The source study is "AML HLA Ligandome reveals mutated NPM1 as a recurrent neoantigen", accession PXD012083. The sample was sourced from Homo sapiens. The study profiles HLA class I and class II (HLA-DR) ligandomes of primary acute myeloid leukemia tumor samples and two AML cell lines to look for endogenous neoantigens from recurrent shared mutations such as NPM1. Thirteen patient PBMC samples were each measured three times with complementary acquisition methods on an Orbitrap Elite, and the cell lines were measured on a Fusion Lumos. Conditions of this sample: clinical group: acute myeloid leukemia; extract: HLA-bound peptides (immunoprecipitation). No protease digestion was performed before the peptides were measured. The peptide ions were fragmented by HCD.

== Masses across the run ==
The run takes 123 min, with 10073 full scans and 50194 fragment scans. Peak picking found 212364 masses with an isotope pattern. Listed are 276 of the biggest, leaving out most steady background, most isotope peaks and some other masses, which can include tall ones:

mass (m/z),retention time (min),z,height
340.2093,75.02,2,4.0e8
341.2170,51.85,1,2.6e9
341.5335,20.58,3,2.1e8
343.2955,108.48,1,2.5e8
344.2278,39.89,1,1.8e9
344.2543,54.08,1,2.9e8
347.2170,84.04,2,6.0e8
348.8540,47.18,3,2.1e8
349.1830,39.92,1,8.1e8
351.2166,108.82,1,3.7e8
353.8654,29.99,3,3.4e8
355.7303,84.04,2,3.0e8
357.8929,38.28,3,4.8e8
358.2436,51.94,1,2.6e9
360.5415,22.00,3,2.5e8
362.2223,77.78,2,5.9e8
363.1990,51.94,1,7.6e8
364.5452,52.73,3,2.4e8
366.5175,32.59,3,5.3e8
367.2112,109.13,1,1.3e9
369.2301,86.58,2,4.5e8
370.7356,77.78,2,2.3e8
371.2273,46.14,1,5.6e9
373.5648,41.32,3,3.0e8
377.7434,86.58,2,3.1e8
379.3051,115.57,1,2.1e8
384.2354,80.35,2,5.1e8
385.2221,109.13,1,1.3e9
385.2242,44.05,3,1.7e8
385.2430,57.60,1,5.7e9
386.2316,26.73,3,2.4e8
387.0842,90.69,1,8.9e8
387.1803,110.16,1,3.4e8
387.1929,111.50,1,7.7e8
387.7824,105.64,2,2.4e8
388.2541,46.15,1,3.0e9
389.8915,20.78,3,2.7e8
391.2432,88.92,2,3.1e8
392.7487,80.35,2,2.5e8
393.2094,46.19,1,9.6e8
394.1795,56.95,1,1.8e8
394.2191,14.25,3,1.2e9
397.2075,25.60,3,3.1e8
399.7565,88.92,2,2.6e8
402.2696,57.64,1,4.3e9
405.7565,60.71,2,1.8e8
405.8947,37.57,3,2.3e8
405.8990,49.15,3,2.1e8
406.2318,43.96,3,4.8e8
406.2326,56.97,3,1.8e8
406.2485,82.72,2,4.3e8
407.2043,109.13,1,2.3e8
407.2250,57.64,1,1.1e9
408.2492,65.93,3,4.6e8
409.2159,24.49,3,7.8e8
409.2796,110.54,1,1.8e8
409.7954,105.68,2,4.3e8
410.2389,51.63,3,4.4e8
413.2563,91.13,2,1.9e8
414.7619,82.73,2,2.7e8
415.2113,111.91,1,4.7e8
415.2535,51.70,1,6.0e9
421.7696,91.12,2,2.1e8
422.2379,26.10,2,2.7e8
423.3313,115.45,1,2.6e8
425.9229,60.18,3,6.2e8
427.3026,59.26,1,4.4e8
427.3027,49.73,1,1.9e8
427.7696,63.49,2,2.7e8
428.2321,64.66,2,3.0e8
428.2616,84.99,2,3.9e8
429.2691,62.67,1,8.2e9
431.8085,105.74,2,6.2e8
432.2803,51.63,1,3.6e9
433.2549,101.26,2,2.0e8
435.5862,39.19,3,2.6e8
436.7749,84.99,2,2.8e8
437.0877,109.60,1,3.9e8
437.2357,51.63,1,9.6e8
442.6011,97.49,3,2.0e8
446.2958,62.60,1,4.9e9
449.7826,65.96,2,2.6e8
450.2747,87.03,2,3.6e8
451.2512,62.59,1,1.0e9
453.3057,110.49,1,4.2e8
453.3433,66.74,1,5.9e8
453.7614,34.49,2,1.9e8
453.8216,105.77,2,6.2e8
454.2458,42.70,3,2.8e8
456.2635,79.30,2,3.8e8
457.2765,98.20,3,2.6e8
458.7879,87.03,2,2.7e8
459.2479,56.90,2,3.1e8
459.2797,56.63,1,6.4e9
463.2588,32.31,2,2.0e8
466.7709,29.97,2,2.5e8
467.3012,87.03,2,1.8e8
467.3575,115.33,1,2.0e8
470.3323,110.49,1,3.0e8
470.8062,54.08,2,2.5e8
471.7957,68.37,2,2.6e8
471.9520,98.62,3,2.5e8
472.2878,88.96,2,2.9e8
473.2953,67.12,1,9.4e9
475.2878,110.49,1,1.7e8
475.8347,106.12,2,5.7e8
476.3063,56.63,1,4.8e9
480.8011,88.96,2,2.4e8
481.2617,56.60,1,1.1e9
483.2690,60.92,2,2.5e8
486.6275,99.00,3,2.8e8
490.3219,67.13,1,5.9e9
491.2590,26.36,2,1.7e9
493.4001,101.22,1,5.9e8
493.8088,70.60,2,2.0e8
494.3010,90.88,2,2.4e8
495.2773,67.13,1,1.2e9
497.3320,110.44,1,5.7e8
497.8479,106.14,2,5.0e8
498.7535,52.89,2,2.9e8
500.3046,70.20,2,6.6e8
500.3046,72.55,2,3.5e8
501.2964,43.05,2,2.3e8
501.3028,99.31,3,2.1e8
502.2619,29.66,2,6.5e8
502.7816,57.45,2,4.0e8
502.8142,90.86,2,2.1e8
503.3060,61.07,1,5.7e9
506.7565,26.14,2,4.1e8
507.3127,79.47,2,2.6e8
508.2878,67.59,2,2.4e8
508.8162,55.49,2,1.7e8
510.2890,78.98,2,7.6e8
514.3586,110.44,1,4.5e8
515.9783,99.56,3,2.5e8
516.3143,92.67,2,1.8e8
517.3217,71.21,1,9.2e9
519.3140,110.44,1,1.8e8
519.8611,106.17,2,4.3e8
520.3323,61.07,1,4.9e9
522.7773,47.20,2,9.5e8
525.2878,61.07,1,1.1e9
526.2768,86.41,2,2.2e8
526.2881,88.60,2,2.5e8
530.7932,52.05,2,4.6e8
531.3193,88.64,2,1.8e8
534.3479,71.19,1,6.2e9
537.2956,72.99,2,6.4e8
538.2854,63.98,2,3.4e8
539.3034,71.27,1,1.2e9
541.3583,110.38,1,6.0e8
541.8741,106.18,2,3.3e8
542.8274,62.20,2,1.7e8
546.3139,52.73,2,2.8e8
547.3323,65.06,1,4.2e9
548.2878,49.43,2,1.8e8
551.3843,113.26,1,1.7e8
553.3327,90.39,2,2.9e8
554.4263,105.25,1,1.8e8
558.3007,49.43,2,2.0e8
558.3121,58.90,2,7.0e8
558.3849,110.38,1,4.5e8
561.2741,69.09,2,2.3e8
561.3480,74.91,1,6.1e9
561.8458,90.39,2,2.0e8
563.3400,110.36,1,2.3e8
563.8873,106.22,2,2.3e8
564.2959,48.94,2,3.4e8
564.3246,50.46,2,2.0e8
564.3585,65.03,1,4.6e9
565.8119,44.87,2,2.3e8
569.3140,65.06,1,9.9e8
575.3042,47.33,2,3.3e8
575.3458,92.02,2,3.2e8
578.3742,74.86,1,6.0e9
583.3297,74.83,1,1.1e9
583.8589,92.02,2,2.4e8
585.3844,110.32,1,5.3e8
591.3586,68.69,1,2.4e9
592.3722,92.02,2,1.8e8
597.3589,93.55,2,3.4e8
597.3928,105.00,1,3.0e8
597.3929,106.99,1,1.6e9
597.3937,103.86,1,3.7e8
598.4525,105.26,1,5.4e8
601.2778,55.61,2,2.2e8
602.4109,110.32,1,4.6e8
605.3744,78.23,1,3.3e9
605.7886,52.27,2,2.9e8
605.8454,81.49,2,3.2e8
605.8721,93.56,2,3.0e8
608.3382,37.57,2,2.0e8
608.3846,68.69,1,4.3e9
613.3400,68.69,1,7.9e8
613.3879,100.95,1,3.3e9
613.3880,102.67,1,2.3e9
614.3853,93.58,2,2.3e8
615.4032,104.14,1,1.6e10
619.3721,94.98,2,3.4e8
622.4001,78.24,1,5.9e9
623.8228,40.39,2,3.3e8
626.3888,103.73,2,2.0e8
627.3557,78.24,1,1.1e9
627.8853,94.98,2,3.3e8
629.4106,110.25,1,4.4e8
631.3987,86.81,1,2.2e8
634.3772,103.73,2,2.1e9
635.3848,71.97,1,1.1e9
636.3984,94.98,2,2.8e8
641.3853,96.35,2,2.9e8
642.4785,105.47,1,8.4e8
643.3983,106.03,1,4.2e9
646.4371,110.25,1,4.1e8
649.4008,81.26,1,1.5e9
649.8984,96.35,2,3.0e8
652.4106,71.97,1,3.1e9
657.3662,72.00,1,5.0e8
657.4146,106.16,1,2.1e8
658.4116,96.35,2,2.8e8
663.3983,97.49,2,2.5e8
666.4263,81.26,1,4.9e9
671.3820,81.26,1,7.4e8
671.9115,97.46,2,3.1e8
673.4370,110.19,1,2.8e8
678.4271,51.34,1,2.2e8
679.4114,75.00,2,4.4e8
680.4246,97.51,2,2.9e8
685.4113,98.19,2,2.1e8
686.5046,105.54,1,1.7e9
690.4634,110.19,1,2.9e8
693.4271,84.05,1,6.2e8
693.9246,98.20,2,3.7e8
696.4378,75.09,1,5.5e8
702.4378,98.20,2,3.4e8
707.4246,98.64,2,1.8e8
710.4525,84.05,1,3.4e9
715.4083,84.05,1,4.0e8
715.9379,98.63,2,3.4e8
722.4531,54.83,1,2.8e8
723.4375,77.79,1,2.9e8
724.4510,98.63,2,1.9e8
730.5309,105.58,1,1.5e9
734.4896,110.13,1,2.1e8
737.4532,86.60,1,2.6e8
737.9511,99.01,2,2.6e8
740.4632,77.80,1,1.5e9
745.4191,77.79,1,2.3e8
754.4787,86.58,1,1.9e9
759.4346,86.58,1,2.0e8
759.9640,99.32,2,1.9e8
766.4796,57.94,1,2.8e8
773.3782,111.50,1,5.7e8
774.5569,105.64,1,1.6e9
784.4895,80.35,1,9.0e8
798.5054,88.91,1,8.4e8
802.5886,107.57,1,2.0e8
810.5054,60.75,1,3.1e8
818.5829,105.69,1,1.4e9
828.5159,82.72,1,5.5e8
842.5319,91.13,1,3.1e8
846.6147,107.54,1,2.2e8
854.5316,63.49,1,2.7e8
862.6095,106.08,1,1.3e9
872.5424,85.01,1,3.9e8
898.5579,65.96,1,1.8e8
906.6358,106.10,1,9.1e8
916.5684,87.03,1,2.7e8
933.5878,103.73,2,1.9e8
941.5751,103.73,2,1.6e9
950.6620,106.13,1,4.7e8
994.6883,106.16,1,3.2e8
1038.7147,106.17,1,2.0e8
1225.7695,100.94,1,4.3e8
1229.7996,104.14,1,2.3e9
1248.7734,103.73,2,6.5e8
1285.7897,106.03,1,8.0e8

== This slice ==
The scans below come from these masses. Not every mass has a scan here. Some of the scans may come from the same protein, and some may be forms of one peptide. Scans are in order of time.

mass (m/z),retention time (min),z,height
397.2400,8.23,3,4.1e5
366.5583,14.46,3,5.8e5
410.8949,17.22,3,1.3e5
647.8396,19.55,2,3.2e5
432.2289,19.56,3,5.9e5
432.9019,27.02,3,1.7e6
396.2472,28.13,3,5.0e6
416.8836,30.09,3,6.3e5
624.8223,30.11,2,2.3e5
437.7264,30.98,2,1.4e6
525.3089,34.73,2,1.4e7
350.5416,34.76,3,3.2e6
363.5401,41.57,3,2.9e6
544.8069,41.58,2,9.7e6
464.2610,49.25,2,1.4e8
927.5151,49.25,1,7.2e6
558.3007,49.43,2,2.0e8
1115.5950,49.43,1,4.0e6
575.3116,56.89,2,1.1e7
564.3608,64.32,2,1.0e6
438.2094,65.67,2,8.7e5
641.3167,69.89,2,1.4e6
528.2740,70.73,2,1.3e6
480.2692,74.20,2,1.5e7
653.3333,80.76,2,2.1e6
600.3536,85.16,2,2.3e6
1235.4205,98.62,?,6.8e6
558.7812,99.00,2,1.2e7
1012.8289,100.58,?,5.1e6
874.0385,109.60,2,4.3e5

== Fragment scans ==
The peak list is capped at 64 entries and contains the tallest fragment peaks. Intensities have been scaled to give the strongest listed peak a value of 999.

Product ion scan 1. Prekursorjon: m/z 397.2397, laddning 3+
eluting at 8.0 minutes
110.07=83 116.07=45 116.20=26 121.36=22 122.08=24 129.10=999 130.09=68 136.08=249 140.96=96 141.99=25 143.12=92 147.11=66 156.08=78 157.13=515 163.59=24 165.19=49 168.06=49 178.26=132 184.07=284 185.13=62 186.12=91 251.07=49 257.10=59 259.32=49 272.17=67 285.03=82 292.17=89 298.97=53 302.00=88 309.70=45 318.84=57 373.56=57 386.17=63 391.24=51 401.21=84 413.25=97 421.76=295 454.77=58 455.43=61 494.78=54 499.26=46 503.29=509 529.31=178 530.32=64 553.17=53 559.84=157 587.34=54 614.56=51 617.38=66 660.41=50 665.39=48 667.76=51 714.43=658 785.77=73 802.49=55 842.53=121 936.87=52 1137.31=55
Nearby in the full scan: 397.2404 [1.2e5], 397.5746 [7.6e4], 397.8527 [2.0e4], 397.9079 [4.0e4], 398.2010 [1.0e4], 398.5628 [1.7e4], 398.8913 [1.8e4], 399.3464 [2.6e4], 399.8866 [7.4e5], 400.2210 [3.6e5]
Ions assigned:
116.07  y1
272.17  y2
401.21  y3
529.31  y4
714.43  y6
842.53  y7
421.76  y7^2+
503.29  y8^2+
559.84  y9^2+
373.56  y9^3+
185.13  b2
413.25  y7-NH3^2+
494.78  y8-NH3^2+
157.13  a2
391.24  prec-H2O^3+
186.12  internal KG
292.17  internal YK
136.08  imm Y
Possible peptides:
- ALYKGKKERP, probability 0.99

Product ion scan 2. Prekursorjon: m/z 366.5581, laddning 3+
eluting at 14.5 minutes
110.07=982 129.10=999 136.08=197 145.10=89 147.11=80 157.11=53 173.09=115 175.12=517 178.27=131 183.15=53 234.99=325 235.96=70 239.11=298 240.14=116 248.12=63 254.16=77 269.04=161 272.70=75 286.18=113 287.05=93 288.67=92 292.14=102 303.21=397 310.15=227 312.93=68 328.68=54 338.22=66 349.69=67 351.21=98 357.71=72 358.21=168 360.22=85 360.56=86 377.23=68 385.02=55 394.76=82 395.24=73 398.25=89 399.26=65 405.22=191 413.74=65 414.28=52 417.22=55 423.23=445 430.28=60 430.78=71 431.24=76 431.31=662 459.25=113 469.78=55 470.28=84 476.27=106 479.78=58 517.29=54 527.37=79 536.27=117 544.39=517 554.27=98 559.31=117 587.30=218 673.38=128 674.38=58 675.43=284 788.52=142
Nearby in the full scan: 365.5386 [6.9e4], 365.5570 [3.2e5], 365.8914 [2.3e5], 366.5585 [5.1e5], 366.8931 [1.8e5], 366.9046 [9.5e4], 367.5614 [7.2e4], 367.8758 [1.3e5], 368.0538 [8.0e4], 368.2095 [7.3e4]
Ions assigned:
175.12  y1
303.21  y2
431.31  y3
544.39  y4
272.70  y4^2+
675.43  y5
338.22  y5^2+
788.52  y6
394.76  y6^2+
430.28  y7^2+
239.11  b2
310.15  b3
423.23  b4
554.27  b5
157.11  y1-H2O
414.28  y3-NH3
527.37  y4-NH3
292.14  b3-H2O
405.22  b4-H2O
536.27  b5-H2O
395.24  a4
360.56  prec-H2O^3+
145.10  internal TA-CO
173.09  internal TA
110.07  imm H
Possible peptides:
- HTALMLKKR, probability 0.99

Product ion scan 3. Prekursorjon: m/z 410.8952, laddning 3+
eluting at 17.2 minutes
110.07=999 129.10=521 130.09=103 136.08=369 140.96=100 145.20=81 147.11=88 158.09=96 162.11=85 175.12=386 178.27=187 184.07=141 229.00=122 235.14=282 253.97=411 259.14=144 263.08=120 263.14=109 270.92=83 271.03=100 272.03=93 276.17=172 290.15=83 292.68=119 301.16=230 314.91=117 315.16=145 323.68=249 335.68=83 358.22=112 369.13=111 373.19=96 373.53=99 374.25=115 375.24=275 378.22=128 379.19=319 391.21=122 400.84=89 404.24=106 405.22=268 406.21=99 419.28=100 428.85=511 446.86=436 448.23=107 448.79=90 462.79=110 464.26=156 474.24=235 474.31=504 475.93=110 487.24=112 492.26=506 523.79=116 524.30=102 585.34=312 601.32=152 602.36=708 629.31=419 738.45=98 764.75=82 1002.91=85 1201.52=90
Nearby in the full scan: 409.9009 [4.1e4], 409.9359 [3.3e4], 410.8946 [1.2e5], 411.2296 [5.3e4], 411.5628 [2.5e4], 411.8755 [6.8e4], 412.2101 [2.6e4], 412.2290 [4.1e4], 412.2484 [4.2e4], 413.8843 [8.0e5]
Ions assigned:
175.12  y1
276.17  y2
375.24  y3
474.31  y4
602.36  y5
391.21  b3
492.26  b4
629.31  b5
315.16  b5^2+
379.19  b6^2+
158.09  y1-NH3
259.14  y2-NH3
585.34  y5-NH3
292.68  y5-H2O^2+
474.24  b4-H2O
464.26  a4
601.32  a5
405.22  prec-NH3^3+
110.07  imm H
136.08  imm Y
Possible peptides:
- RAYTHQVVTR, probability 0.99

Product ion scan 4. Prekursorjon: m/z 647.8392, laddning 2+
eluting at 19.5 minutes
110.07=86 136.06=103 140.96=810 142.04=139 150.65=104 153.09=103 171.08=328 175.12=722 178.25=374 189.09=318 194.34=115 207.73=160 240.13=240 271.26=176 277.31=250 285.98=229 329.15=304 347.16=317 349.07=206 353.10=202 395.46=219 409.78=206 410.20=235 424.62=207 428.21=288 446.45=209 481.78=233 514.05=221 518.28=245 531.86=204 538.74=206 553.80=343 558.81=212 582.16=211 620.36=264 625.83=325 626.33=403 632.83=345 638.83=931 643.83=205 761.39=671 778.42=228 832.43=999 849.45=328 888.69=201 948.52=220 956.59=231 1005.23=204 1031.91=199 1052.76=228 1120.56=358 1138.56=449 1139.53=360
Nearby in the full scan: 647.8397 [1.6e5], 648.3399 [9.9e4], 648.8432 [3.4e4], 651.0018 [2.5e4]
Ions assigned:
175.12  y1
778.42  y7
849.45  y8
948.52  y9
518.28  y10^2+
553.80  y11^2+
189.09  b2
347.16  b4
1120.56  b12
761.39  y7-NH3
832.43  y8-NH3
171.08  b2-H2O
329.15  b4-H2O
428.21  b5-H2O
638.83  prec-H2O^2+
Possible peptides:
- STASVASASTTRR, probability 0.99

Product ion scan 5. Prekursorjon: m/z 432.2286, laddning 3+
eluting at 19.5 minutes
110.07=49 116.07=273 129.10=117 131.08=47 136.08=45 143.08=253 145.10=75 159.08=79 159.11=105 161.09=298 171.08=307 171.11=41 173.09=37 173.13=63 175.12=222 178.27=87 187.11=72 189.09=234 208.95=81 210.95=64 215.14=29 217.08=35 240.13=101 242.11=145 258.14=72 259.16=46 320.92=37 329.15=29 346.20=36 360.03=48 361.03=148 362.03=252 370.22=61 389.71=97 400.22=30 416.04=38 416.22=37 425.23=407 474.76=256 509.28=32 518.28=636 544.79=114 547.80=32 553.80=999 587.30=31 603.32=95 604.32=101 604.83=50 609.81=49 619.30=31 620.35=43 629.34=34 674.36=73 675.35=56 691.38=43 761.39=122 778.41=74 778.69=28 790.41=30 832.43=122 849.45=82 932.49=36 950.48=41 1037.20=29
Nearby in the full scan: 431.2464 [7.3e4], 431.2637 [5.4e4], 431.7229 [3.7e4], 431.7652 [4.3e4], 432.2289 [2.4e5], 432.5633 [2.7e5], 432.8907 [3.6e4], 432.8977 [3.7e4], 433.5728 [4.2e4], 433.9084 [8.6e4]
The same neutral mass as scan 4, at another charge and at about the same time. The peaks in common include scan 4's b2, y1, y7, y8, y10^2+ and y11^2+.
Ions assigned:
175.12  y1
620.35  y5
691.38  y6
346.20  y6^2+
778.41  y7
389.71  y7^2+
849.45  y8
425.23  y8^2+
474.76  y9^2+
518.28  y10^2+
553.80  y11^2+
604.32  y12^2+
189.09  b2
603.32  y5-NH3
674.36  y6-NH3
761.39  y7-NH3
832.43  y8-NH3
509.28  y10-H2O^2+
544.79  y11-H2O^2+
171.08  b2-H2O
242.11  b3-H2O
329.15  b4-H2O
161.09  a2
131.08  internal AS-CO
145.10  internal TA-CO
159.08  internal AS
159.11  internal SV-CO
171.11  internal VA
173.09  internal TA
187.11  internal SV
240.13  internal ASV-H2O
258.14  internal ASV
Possible peptides:
- STASVASASTTRR, probability 0.99

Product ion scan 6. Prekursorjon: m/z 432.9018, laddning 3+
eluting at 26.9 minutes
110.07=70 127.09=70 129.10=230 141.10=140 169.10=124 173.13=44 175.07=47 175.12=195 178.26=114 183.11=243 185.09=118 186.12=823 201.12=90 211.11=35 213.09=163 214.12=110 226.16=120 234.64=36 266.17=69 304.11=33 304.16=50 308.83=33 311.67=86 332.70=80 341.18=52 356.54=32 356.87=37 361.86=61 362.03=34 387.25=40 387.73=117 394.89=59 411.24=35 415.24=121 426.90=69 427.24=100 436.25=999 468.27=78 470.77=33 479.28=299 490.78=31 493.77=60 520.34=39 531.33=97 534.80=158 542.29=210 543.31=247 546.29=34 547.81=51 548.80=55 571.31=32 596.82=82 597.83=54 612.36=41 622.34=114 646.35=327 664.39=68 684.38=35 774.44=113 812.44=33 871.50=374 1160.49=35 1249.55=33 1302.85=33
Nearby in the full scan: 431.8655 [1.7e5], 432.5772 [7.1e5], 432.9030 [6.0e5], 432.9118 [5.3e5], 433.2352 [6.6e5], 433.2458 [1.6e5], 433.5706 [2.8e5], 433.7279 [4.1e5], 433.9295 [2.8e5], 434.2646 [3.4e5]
Ions assigned:
175.12  y1
304.16  y2
531.33  y4
266.17  y4^2+
646.35  y5
774.44  y6
387.73  y6^2+
871.50  y7
436.25  y7^2+
493.77  y8^2+
542.29  y9^2+
361.86  y9^3+
214.12  b2
186.12  a2
426.90  prec-H2O^3+
185.09  internal PD-CO
213.09  internal PD
226.16  internal PK
341.18  internal DPK
427.24  prec-H2O^3+ isotope
Possible peptides:
- NVPDPKDVKER, probability 0.99

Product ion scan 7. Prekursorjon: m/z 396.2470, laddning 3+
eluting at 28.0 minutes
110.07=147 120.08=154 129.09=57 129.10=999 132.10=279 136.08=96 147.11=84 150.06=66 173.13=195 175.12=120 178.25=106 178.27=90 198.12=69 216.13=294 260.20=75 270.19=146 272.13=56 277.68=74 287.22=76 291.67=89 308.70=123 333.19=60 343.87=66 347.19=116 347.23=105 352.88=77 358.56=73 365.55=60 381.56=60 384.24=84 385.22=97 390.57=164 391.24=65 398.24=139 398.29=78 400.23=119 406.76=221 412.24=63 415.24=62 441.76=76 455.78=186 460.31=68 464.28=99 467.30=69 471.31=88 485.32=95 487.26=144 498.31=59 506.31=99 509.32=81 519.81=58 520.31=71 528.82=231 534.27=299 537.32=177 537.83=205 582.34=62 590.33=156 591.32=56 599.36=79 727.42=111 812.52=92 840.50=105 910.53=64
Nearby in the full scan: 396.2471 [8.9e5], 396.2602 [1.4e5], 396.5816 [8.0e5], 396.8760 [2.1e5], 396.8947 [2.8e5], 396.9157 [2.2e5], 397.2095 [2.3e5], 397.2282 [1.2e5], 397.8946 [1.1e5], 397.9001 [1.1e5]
Ions assigned:
132.10  y1
260.20  y2
347.23  y3
460.31  y4
270.19  b2
398.29  b3
485.32  b4
599.36  b5
727.42  b6
840.50  b7
464.28  b8^2+
582.34  b5-NH3
291.67  b5-NH3^2+
412.24  b7-NH3^2+
519.81  b9-NH3^2+
812.52  a7
390.57  prec-NH3^3+
Possible peptides:
- RIKSNQISKL, probability 0.99

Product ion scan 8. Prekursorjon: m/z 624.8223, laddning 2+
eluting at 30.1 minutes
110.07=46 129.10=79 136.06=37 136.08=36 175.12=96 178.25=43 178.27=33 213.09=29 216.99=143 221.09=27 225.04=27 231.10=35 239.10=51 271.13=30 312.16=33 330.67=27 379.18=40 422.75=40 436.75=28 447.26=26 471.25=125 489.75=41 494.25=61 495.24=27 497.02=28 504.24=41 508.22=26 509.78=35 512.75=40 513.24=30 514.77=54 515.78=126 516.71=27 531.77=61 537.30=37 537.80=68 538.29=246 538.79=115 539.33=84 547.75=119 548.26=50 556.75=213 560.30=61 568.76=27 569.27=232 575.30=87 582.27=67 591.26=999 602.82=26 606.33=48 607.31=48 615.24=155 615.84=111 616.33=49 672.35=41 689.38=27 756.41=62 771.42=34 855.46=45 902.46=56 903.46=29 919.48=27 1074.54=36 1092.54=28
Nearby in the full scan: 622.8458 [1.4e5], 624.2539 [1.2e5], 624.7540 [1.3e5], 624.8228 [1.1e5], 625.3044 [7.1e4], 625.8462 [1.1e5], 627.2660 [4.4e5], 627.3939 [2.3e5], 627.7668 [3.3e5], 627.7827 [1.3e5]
Ions assigned:
175.12  y1
689.38  y5
919.48  y7
509.78  y8^2+
560.30  y9^2+
231.10  b2
1074.54  b9
672.35  y5-NH3
771.42  y6-NH3
902.46  y7-NH3
213.09  b2-H2O
312.16  b3-H2O
616.33  prec-NH3^2+
Possible peptides:
- ETVMVQETRR, probability 0.90

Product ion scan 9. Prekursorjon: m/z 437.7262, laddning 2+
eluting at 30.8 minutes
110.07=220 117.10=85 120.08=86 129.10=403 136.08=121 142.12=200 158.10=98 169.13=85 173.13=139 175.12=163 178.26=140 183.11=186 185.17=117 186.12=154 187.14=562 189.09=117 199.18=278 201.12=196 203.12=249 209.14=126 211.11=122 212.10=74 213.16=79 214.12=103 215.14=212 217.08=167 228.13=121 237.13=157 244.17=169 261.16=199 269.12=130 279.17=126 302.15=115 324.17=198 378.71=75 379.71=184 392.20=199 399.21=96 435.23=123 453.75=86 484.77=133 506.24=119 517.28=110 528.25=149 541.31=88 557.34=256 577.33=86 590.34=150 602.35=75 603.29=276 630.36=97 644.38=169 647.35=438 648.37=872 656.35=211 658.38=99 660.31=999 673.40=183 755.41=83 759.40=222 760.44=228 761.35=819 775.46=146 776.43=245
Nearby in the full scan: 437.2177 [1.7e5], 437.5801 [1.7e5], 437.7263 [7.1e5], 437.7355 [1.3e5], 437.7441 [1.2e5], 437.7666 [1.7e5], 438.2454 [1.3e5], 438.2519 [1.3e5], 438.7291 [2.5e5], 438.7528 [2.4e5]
Ions assigned:
261.16  y3
392.20  y4
506.24  y5
603.29  y6
302.15  y6^2+
660.31  y7
215.14  b2
129.10  y1-H2O
186.12  y2-H2O
187.14  a2
244.17  a3
269.12  internal GPN
Possible peptides:
- ITGPNMGGK, probability 0.99

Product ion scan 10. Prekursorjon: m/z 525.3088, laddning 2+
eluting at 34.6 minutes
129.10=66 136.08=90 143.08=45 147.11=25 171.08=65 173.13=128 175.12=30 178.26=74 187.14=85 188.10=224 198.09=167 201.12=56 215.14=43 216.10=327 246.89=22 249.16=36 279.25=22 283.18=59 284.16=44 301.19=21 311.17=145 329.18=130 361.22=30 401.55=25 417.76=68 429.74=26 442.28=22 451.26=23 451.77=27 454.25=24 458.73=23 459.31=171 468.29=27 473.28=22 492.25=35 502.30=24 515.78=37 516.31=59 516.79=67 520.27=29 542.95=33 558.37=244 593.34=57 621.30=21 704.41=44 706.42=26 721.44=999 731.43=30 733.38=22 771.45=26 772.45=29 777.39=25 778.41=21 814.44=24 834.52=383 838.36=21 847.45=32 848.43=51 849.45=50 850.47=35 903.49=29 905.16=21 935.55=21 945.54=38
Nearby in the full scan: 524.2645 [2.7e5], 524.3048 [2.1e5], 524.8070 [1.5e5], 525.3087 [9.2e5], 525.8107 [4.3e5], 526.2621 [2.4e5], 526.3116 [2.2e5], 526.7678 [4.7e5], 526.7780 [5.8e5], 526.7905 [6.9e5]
Ions assigned:
147.11  y1
459.31  y4
558.37  y5
721.44  y6
361.22  y6^2+
834.52  y7
417.76  y7^2+
468.29  y8^2+
216.10  b2
329.18  b3
492.25  b4
129.10  y1-H2O
442.28  y4-NH3
704.41  y6-NH3
198.09  b2-H2O
311.17  b3-H2O
188.10  a2
301.19  a3
516.31  prec-H2O^2+
516.79  prec-NH3^2+
187.14  internal TI-CO
215.14  internal TI
136.08  imm Y
Possible peptides:
- NTIYVGRVK, probability 0.99

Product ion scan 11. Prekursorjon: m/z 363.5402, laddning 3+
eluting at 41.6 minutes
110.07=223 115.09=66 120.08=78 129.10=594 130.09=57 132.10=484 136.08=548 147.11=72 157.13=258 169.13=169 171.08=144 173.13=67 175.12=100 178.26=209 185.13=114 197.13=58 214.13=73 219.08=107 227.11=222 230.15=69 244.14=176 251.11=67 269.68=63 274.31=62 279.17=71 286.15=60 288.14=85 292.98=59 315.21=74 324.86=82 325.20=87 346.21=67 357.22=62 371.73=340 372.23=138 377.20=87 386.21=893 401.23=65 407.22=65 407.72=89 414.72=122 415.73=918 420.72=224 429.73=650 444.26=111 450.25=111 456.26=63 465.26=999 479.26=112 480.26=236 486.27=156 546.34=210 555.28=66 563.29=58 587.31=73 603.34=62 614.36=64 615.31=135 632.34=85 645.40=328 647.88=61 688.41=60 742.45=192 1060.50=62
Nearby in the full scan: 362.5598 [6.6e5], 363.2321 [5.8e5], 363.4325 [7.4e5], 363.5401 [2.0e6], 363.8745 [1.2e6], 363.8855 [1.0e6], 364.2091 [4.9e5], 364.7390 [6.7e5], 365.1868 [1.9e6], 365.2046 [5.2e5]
Ions assigned:
132.10  y1
603.34  y5
244.14  b2
357.22  b3
486.27  b4
615.31  b5
386.21  b6^2+
429.73  b7^2+
479.26  b8^2+
414.72  y7-NH3^2+
227.11  b2-NH3
377.20  b6-H2O^2+
420.72  b7-H2O^2+
587.31  a5
Possible peptides:
- SRLEERSVL, probability 0.99

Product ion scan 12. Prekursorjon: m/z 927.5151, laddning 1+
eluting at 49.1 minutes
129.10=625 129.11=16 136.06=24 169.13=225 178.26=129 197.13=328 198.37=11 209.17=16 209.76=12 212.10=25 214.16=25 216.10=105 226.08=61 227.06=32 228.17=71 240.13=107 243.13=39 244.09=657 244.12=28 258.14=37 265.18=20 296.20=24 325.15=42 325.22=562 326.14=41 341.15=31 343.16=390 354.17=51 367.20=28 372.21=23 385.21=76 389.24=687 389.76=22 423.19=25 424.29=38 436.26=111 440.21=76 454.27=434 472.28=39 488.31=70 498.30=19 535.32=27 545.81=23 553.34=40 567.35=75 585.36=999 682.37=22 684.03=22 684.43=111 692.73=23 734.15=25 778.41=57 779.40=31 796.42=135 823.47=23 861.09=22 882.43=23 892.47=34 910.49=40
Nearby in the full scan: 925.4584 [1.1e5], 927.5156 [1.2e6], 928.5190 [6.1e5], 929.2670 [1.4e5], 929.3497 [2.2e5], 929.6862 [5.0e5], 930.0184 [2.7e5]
Ions assigned:
389.24  y3
488.31  y4
585.36  y5
684.43  y6
244.09  b2
343.16  b3
440.21  b4
796.42  b7
243.13  y2-H2O
567.35  y5-H2O
423.19  b4-NH3
778.41  b7-H2O
779.40  b7-NH3
216.10  a2
910.49  prec-NH3
169.13  internal VP-CO
197.13  internal VP
228.17  internal VK
240.13  internal KE-H2O
258.14  internal KE
325.22  internal PVK
424.29  internal VPVK
454.27  internal PVKE
Possible peptides:
- NEVPVKEL, probability 0.99

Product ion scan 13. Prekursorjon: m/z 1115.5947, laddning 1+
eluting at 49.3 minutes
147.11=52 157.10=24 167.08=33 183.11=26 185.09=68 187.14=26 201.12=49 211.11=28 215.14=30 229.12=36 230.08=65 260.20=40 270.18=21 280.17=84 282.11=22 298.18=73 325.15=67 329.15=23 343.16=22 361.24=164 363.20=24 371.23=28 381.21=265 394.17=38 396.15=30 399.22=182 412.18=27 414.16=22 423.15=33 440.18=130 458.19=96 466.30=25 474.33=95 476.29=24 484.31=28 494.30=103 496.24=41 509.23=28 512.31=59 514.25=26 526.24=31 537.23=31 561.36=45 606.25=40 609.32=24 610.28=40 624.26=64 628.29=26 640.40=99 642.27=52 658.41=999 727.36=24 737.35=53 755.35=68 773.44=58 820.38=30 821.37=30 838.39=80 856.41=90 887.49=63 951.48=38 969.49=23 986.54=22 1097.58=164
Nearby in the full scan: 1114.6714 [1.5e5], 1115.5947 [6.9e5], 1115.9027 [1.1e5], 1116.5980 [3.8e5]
Ions assigned:
147.11  y1
260.20  y2
361.24  y3
474.33  y4
561.36  y5
658.41  y6
773.44  y7
887.49  y8
229.12  b2
343.16  b3
458.19  b4
642.27  b6
856.41  b8
969.49  b9
640.40  y6-H2O
537.23  b5-H2O
624.26  b6-H2O
737.35  b7-H2O
838.39  b8-H2O
951.48  b9-H2O
201.12  a2
1097.58  prec-H2O
157.10  internal PS-CO
167.08  internal PS-H2O
185.09  internal PS
187.14  internal LT-CO
215.14  internal LT
230.08  internal ND
280.17  internal PSL-H2O
298.18  internal PSL
329.15  internal VND
399.22  internal PSLT
414.16  internal NDPS
512.31  internal PSLTI
Possible peptides:
- EVNDPSLTIK, probability 0.99

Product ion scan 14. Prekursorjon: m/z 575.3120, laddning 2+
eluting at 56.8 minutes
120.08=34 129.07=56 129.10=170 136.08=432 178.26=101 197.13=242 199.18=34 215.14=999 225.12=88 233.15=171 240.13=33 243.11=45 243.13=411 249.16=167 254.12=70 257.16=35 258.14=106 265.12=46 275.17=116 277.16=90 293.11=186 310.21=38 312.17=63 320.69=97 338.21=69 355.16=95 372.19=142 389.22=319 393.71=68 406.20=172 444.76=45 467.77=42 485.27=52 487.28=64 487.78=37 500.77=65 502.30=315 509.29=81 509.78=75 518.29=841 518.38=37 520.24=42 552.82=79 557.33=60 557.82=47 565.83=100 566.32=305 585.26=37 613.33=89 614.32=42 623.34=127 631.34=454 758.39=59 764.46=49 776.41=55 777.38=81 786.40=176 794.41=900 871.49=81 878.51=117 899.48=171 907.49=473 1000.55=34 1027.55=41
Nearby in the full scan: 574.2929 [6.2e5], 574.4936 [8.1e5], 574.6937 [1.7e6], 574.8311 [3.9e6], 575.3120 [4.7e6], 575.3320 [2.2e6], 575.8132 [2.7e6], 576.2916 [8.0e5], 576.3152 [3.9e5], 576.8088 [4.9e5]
Ions assigned:
275.17  y2
389.22  y3
502.30  y4
631.34  y5
794.41  y6
907.49  y7
243.13  b2
129.10  y1-H2O
257.16  y2-H2O
258.14  y2-NH3
372.19  y3-NH3
485.27  y4-NH3
613.33  y5-H2O
777.38  y6-NH3
225.12  b2-H2O
338.21  b3-H2O
215.14  a2
243.11  internal NQ
249.16  internal IY-CO
265.12  internal YE-CO
277.16  internal IY
293.11  internal YE
406.20  internal IYE
520.24  internal YEIN
136.08  imm Y
Possible peptides:
- EIIYEINQK, probability 0.99

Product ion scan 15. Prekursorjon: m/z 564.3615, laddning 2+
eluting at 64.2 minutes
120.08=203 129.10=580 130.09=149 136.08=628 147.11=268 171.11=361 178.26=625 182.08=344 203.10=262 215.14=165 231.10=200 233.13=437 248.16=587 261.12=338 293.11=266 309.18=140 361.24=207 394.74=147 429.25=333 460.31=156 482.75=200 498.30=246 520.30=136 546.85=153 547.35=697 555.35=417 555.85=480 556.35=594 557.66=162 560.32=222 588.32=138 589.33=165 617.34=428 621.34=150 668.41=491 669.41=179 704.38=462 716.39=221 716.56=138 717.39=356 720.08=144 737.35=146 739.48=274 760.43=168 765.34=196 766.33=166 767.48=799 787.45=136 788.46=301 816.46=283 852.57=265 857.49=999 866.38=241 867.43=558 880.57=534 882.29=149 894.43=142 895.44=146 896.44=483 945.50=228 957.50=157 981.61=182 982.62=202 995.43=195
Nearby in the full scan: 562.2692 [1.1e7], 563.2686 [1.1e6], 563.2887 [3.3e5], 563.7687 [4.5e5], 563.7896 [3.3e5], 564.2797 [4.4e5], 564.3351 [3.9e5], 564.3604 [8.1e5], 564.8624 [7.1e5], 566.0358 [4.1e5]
Ions assigned:
147.11  y1
248.16  y2
361.24  y3
460.31  y4
498.30  b4
668.41  b6
767.48  b7
880.57  b8
981.61  b9
129.10  y1-H2O
130.09  y1-NH3
555.35  prec-H2O^2+
555.85  prec-NH3^2+
982.62  b9 isotope
Possible peptides:
- RLIDGIVLTK, probability 0.99

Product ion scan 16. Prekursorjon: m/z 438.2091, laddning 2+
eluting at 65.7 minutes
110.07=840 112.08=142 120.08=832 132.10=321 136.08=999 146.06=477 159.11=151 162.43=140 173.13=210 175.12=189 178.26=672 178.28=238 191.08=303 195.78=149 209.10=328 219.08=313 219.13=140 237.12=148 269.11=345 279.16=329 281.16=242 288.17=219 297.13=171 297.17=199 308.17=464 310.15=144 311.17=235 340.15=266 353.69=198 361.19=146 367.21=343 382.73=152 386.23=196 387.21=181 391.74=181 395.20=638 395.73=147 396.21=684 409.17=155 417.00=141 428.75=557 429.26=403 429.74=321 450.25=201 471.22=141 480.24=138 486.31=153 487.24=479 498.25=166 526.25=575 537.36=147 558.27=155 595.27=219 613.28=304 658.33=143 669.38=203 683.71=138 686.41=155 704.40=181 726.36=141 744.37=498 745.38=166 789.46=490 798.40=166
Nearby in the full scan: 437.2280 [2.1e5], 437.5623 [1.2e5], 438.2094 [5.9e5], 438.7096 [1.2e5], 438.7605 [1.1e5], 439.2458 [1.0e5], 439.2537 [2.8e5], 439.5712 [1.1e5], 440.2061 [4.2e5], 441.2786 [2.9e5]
Ions assigned:
132.10  y1
219.13  y2
487.24  y4
558.27  y5
744.37  y7
219.08  b2
526.25  b5
726.36  y7-H2O
191.08  a2
498.25  a5
308.17  internal VAH
340.15  internal AHM
395.20  internal SVAH
110.07  imm H
Possible peptides:
- MSVAHMSL, probability 0.99

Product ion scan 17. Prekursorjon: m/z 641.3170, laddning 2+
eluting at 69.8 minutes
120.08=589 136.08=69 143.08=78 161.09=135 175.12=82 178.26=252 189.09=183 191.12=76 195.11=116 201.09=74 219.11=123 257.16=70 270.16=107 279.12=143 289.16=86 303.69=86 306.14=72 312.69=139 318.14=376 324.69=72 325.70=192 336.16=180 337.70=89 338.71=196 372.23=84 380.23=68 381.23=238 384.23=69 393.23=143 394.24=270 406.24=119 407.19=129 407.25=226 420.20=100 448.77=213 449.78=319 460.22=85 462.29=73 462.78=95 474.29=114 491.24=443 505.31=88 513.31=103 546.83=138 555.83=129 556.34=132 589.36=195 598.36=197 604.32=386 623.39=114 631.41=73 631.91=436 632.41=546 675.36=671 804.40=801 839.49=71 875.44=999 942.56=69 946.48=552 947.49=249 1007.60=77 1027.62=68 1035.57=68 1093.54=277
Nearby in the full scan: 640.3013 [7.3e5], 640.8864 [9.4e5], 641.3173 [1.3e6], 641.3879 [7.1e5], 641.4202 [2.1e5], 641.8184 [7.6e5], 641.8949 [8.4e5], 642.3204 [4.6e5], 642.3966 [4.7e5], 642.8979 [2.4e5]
Ions assigned:
175.12  y1
289.16  y2
420.20  y3
491.24  y4
604.32  y5
675.36  y6
804.40  y7
875.44  y8
946.48  y9
1093.54  y10
189.09  b2
336.16  b3
407.19  b4
318.14  b3-H2O
460.22  b5-H2O
161.09  a2
143.08  internal AA
191.12  internal FA-CO
201.09  internal AE
219.11  internal FA
306.14  internal SFA
120.08  imm F
Possible peptides:
- TSFAAEAIAMNR, probability 0.99

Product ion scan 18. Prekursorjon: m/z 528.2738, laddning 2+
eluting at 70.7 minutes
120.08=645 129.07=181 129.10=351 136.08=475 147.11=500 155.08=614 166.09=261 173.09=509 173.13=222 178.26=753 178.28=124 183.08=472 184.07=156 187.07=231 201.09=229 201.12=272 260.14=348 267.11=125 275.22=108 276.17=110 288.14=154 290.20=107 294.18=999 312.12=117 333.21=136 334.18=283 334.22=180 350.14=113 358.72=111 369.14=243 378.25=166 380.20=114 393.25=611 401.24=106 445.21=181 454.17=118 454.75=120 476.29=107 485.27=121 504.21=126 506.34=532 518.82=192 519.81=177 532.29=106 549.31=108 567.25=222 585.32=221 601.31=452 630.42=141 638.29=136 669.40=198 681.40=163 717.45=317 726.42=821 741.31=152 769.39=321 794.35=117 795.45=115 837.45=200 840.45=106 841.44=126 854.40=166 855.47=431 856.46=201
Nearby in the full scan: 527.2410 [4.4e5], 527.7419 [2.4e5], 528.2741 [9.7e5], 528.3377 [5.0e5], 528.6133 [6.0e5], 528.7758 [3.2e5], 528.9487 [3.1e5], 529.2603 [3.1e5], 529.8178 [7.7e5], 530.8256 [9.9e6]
Ions assigned:
147.11  y1
294.18  y2
393.25  y3
506.34  y4
669.40  y5
726.42  y6
855.47  y7
201.09  b2
129.10  y1-H2O
276.17  y2-H2O
837.45  y7-H2O
454.75  y8-H2O^2+
183.08  b2-H2O
312.12  b3-H2O
369.14  b4-H2O
173.09  a2
187.07  internal EG
334.18  internal GYL
350.14  internal EGY
120.08  imm F
136.08  imm Y
Possible peptides:
- EAEGYLVFK, probability 0.99

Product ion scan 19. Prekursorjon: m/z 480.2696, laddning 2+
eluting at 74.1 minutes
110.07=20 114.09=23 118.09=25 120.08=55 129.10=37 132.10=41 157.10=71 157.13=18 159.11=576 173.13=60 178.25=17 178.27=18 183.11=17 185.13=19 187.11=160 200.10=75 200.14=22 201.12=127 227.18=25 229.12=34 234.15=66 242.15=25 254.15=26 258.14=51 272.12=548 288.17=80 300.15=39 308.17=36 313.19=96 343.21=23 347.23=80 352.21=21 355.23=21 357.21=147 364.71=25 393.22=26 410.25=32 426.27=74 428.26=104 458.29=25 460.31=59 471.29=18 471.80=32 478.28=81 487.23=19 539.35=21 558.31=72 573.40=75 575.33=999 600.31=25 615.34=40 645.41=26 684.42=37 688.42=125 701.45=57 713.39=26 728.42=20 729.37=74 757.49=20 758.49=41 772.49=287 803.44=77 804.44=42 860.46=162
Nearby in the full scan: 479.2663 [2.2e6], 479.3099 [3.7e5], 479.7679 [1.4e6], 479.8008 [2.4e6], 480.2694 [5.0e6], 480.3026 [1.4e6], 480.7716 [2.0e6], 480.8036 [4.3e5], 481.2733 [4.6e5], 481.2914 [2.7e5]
Ions assigned:
478.28  y4
575.33  y5
288.17  y5^2+
688.42  y6
803.44  y7
860.46  y8
157.10  b2
272.12  b3
558.31  y5-NH3
129.10  a2
201.12  internal DI-CO
229.12  internal DI
254.15  internal PGV
410.25  internal PGVR
120.08  imm F
Possible peptides:
- VGDIPGVRF, probability 0.99

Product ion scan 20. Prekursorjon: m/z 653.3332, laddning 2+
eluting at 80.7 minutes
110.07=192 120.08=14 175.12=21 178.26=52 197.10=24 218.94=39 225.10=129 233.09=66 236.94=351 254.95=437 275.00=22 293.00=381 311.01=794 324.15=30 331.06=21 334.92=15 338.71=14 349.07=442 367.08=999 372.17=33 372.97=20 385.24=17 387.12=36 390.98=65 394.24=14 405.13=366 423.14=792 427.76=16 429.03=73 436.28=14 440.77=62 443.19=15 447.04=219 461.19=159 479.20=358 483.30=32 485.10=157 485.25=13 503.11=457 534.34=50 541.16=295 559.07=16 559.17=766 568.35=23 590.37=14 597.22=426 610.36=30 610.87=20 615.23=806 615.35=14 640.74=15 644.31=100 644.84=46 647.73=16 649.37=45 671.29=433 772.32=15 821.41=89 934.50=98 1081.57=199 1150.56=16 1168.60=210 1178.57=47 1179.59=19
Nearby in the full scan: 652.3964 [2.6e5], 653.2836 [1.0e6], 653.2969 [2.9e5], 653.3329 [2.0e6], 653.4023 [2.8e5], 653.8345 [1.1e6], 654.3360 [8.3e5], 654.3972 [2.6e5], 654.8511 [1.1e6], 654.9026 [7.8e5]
Ions assigned:
175.12  y1
534.34  y4
649.37  y5
821.41  y7
934.50  y8
1081.57  y9
1168.60  y10
225.10  b2
372.17  b3
485.25  b4
772.32  b7
197.10  a2
110.07  imm H
120.08  imm F
Possible peptides:
- HSFLGDDVFLR, probability 0.90

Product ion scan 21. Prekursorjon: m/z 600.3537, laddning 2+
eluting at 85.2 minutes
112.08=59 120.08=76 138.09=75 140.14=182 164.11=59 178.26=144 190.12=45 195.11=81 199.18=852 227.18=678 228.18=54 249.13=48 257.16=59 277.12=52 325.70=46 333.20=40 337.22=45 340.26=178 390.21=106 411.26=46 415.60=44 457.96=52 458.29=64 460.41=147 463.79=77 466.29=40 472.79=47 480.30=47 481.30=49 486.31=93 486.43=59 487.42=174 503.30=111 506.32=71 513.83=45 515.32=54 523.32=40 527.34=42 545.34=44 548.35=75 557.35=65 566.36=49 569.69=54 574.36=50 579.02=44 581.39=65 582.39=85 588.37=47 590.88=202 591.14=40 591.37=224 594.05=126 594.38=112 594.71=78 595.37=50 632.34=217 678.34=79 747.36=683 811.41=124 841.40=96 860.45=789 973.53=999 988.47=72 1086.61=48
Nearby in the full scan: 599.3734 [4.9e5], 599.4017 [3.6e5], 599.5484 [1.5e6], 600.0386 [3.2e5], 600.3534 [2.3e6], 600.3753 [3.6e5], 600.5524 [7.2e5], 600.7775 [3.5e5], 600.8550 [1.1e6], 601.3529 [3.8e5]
Ions assigned:
390.21  y4
503.30  y5
632.34  y6
747.36  y7
860.45  y8
973.53  y9
1086.61  y10
227.18  b2
340.26  b3
199.18  a2
Possible peptides:
- LIIIDELGRGT, probability 0.90
- LILIDELGRGT, probability 0.10

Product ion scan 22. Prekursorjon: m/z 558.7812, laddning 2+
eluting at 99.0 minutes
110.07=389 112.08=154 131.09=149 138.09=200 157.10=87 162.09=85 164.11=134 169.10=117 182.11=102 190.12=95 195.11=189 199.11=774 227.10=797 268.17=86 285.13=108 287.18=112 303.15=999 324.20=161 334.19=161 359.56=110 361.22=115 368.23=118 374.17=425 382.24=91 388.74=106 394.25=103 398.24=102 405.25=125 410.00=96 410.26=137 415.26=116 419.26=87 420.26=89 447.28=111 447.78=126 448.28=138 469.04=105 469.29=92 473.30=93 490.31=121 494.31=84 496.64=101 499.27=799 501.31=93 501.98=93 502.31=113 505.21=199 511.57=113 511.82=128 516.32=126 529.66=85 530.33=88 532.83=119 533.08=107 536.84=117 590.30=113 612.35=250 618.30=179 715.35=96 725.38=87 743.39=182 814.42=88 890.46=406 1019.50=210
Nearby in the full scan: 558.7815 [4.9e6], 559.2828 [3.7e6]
Ions assigned:
303.15  y2
499.27  y4
612.35  y5
743.39  y6
890.46  y7
1019.50  y8
227.10  b2
374.17  b3
505.21  b4
618.30  b5
715.35  b6
814.42  b7
285.13  y2-H2O
199.11  a2
590.30  a5
334.19  internal PVH
110.07  imm H
Possible peptides:
- PEFMLPVHF, probability 0.99

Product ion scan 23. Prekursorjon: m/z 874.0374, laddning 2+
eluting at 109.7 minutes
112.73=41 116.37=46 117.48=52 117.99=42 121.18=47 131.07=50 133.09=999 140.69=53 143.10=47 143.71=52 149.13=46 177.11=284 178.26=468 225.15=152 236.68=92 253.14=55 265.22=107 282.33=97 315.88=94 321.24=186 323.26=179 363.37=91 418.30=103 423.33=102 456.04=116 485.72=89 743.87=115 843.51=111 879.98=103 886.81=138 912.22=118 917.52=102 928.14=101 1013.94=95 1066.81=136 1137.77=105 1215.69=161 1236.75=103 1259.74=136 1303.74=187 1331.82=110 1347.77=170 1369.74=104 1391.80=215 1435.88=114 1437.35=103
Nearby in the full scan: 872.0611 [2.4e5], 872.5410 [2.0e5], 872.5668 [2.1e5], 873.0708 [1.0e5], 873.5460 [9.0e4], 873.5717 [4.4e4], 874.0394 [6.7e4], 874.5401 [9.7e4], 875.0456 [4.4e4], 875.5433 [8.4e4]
Ions assigned: no assignments
Possible peptides: unidentified

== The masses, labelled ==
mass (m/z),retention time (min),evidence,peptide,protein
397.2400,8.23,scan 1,ALYKGKKERP,RPS23
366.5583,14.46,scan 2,HTALMLKKR,DENND10 (or a close relative)
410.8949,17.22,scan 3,RAYTHQVVTR,CDK7
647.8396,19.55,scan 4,STASVASASTTRR,ELF4
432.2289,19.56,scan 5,STASVASASTTRR,ELF4
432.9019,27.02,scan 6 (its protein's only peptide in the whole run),NVPDPKDVKER,TMEM175 (rests on one peptide)
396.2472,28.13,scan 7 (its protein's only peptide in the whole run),RIKSNQISKL,SINHCAF (rests on one peptide)
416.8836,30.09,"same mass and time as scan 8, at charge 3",ETVMVQETRR,RBL1
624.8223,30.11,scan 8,ETVMVQETRR,RBL1
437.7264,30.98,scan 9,ITGPNMGGK,MSH2 (or a close relative)
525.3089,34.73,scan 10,NTIYVGRVK,RBL1
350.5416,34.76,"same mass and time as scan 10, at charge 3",NTIYVGRVK,RBL1
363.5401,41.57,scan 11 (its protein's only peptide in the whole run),SRLEERSVL,UNC45A (rests on one peptide)
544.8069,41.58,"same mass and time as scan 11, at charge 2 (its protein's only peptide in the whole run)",SRLEERSVL,UNC45A (rests on one peptide)
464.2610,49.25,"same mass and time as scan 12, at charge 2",NEVPVKEL,LRRC59
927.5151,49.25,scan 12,NEVPVKEL,LRRC59
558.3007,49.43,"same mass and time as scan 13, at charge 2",EVNDPSLTIK,MT-CO2
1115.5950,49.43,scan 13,EVNDPSLTIK,MT-CO2
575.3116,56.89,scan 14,EIIYEINQK,PYGL
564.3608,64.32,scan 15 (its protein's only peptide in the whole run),RLIDGIVLTK,SRPRA (rests on one peptide)
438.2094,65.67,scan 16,MSVAHMSL,RHBDF2
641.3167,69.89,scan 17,TSFAAEAIAMNR,MKNK2
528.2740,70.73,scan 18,EAEGYLVFK,ACSS2
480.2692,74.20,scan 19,VGDIPGVRF,RPS23
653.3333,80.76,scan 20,HSFLGDDVFLR,PYGL
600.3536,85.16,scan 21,LIIIDELGRGT,MSH2 (or a close relative)
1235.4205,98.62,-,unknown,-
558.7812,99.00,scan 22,PEFMLPVHF,PYGL
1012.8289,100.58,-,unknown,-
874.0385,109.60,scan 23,unknown,-

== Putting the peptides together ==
- Scans 1 and 19: 2 peptides of Small ribosomal subunit protein uS12 (RPS23, P62266). These scans cover residues 112-120 and 132-141 of its 143 residues.
- Scans 8 and 10: 2 peptides of Retinoblastoma-like protein 1 (RBL1, P28749). These scans cover residues 473-482 and 935-943 of its 1068 residues.
- Scans 9 and 21: 2 peptides of DNA mismatch repair protein Msh2 (MSH2, P43246). These scans cover residues 667-675 and 744-754 of its 934 residues. Each could also come from a close relative.
- Scans 14, 20 and 22: 3 peptides of Glycogen phosphorylase, liver form (PYGL, P06737). These scans cover residues 195-203, 402-410 and 523-533 of its 847 residues.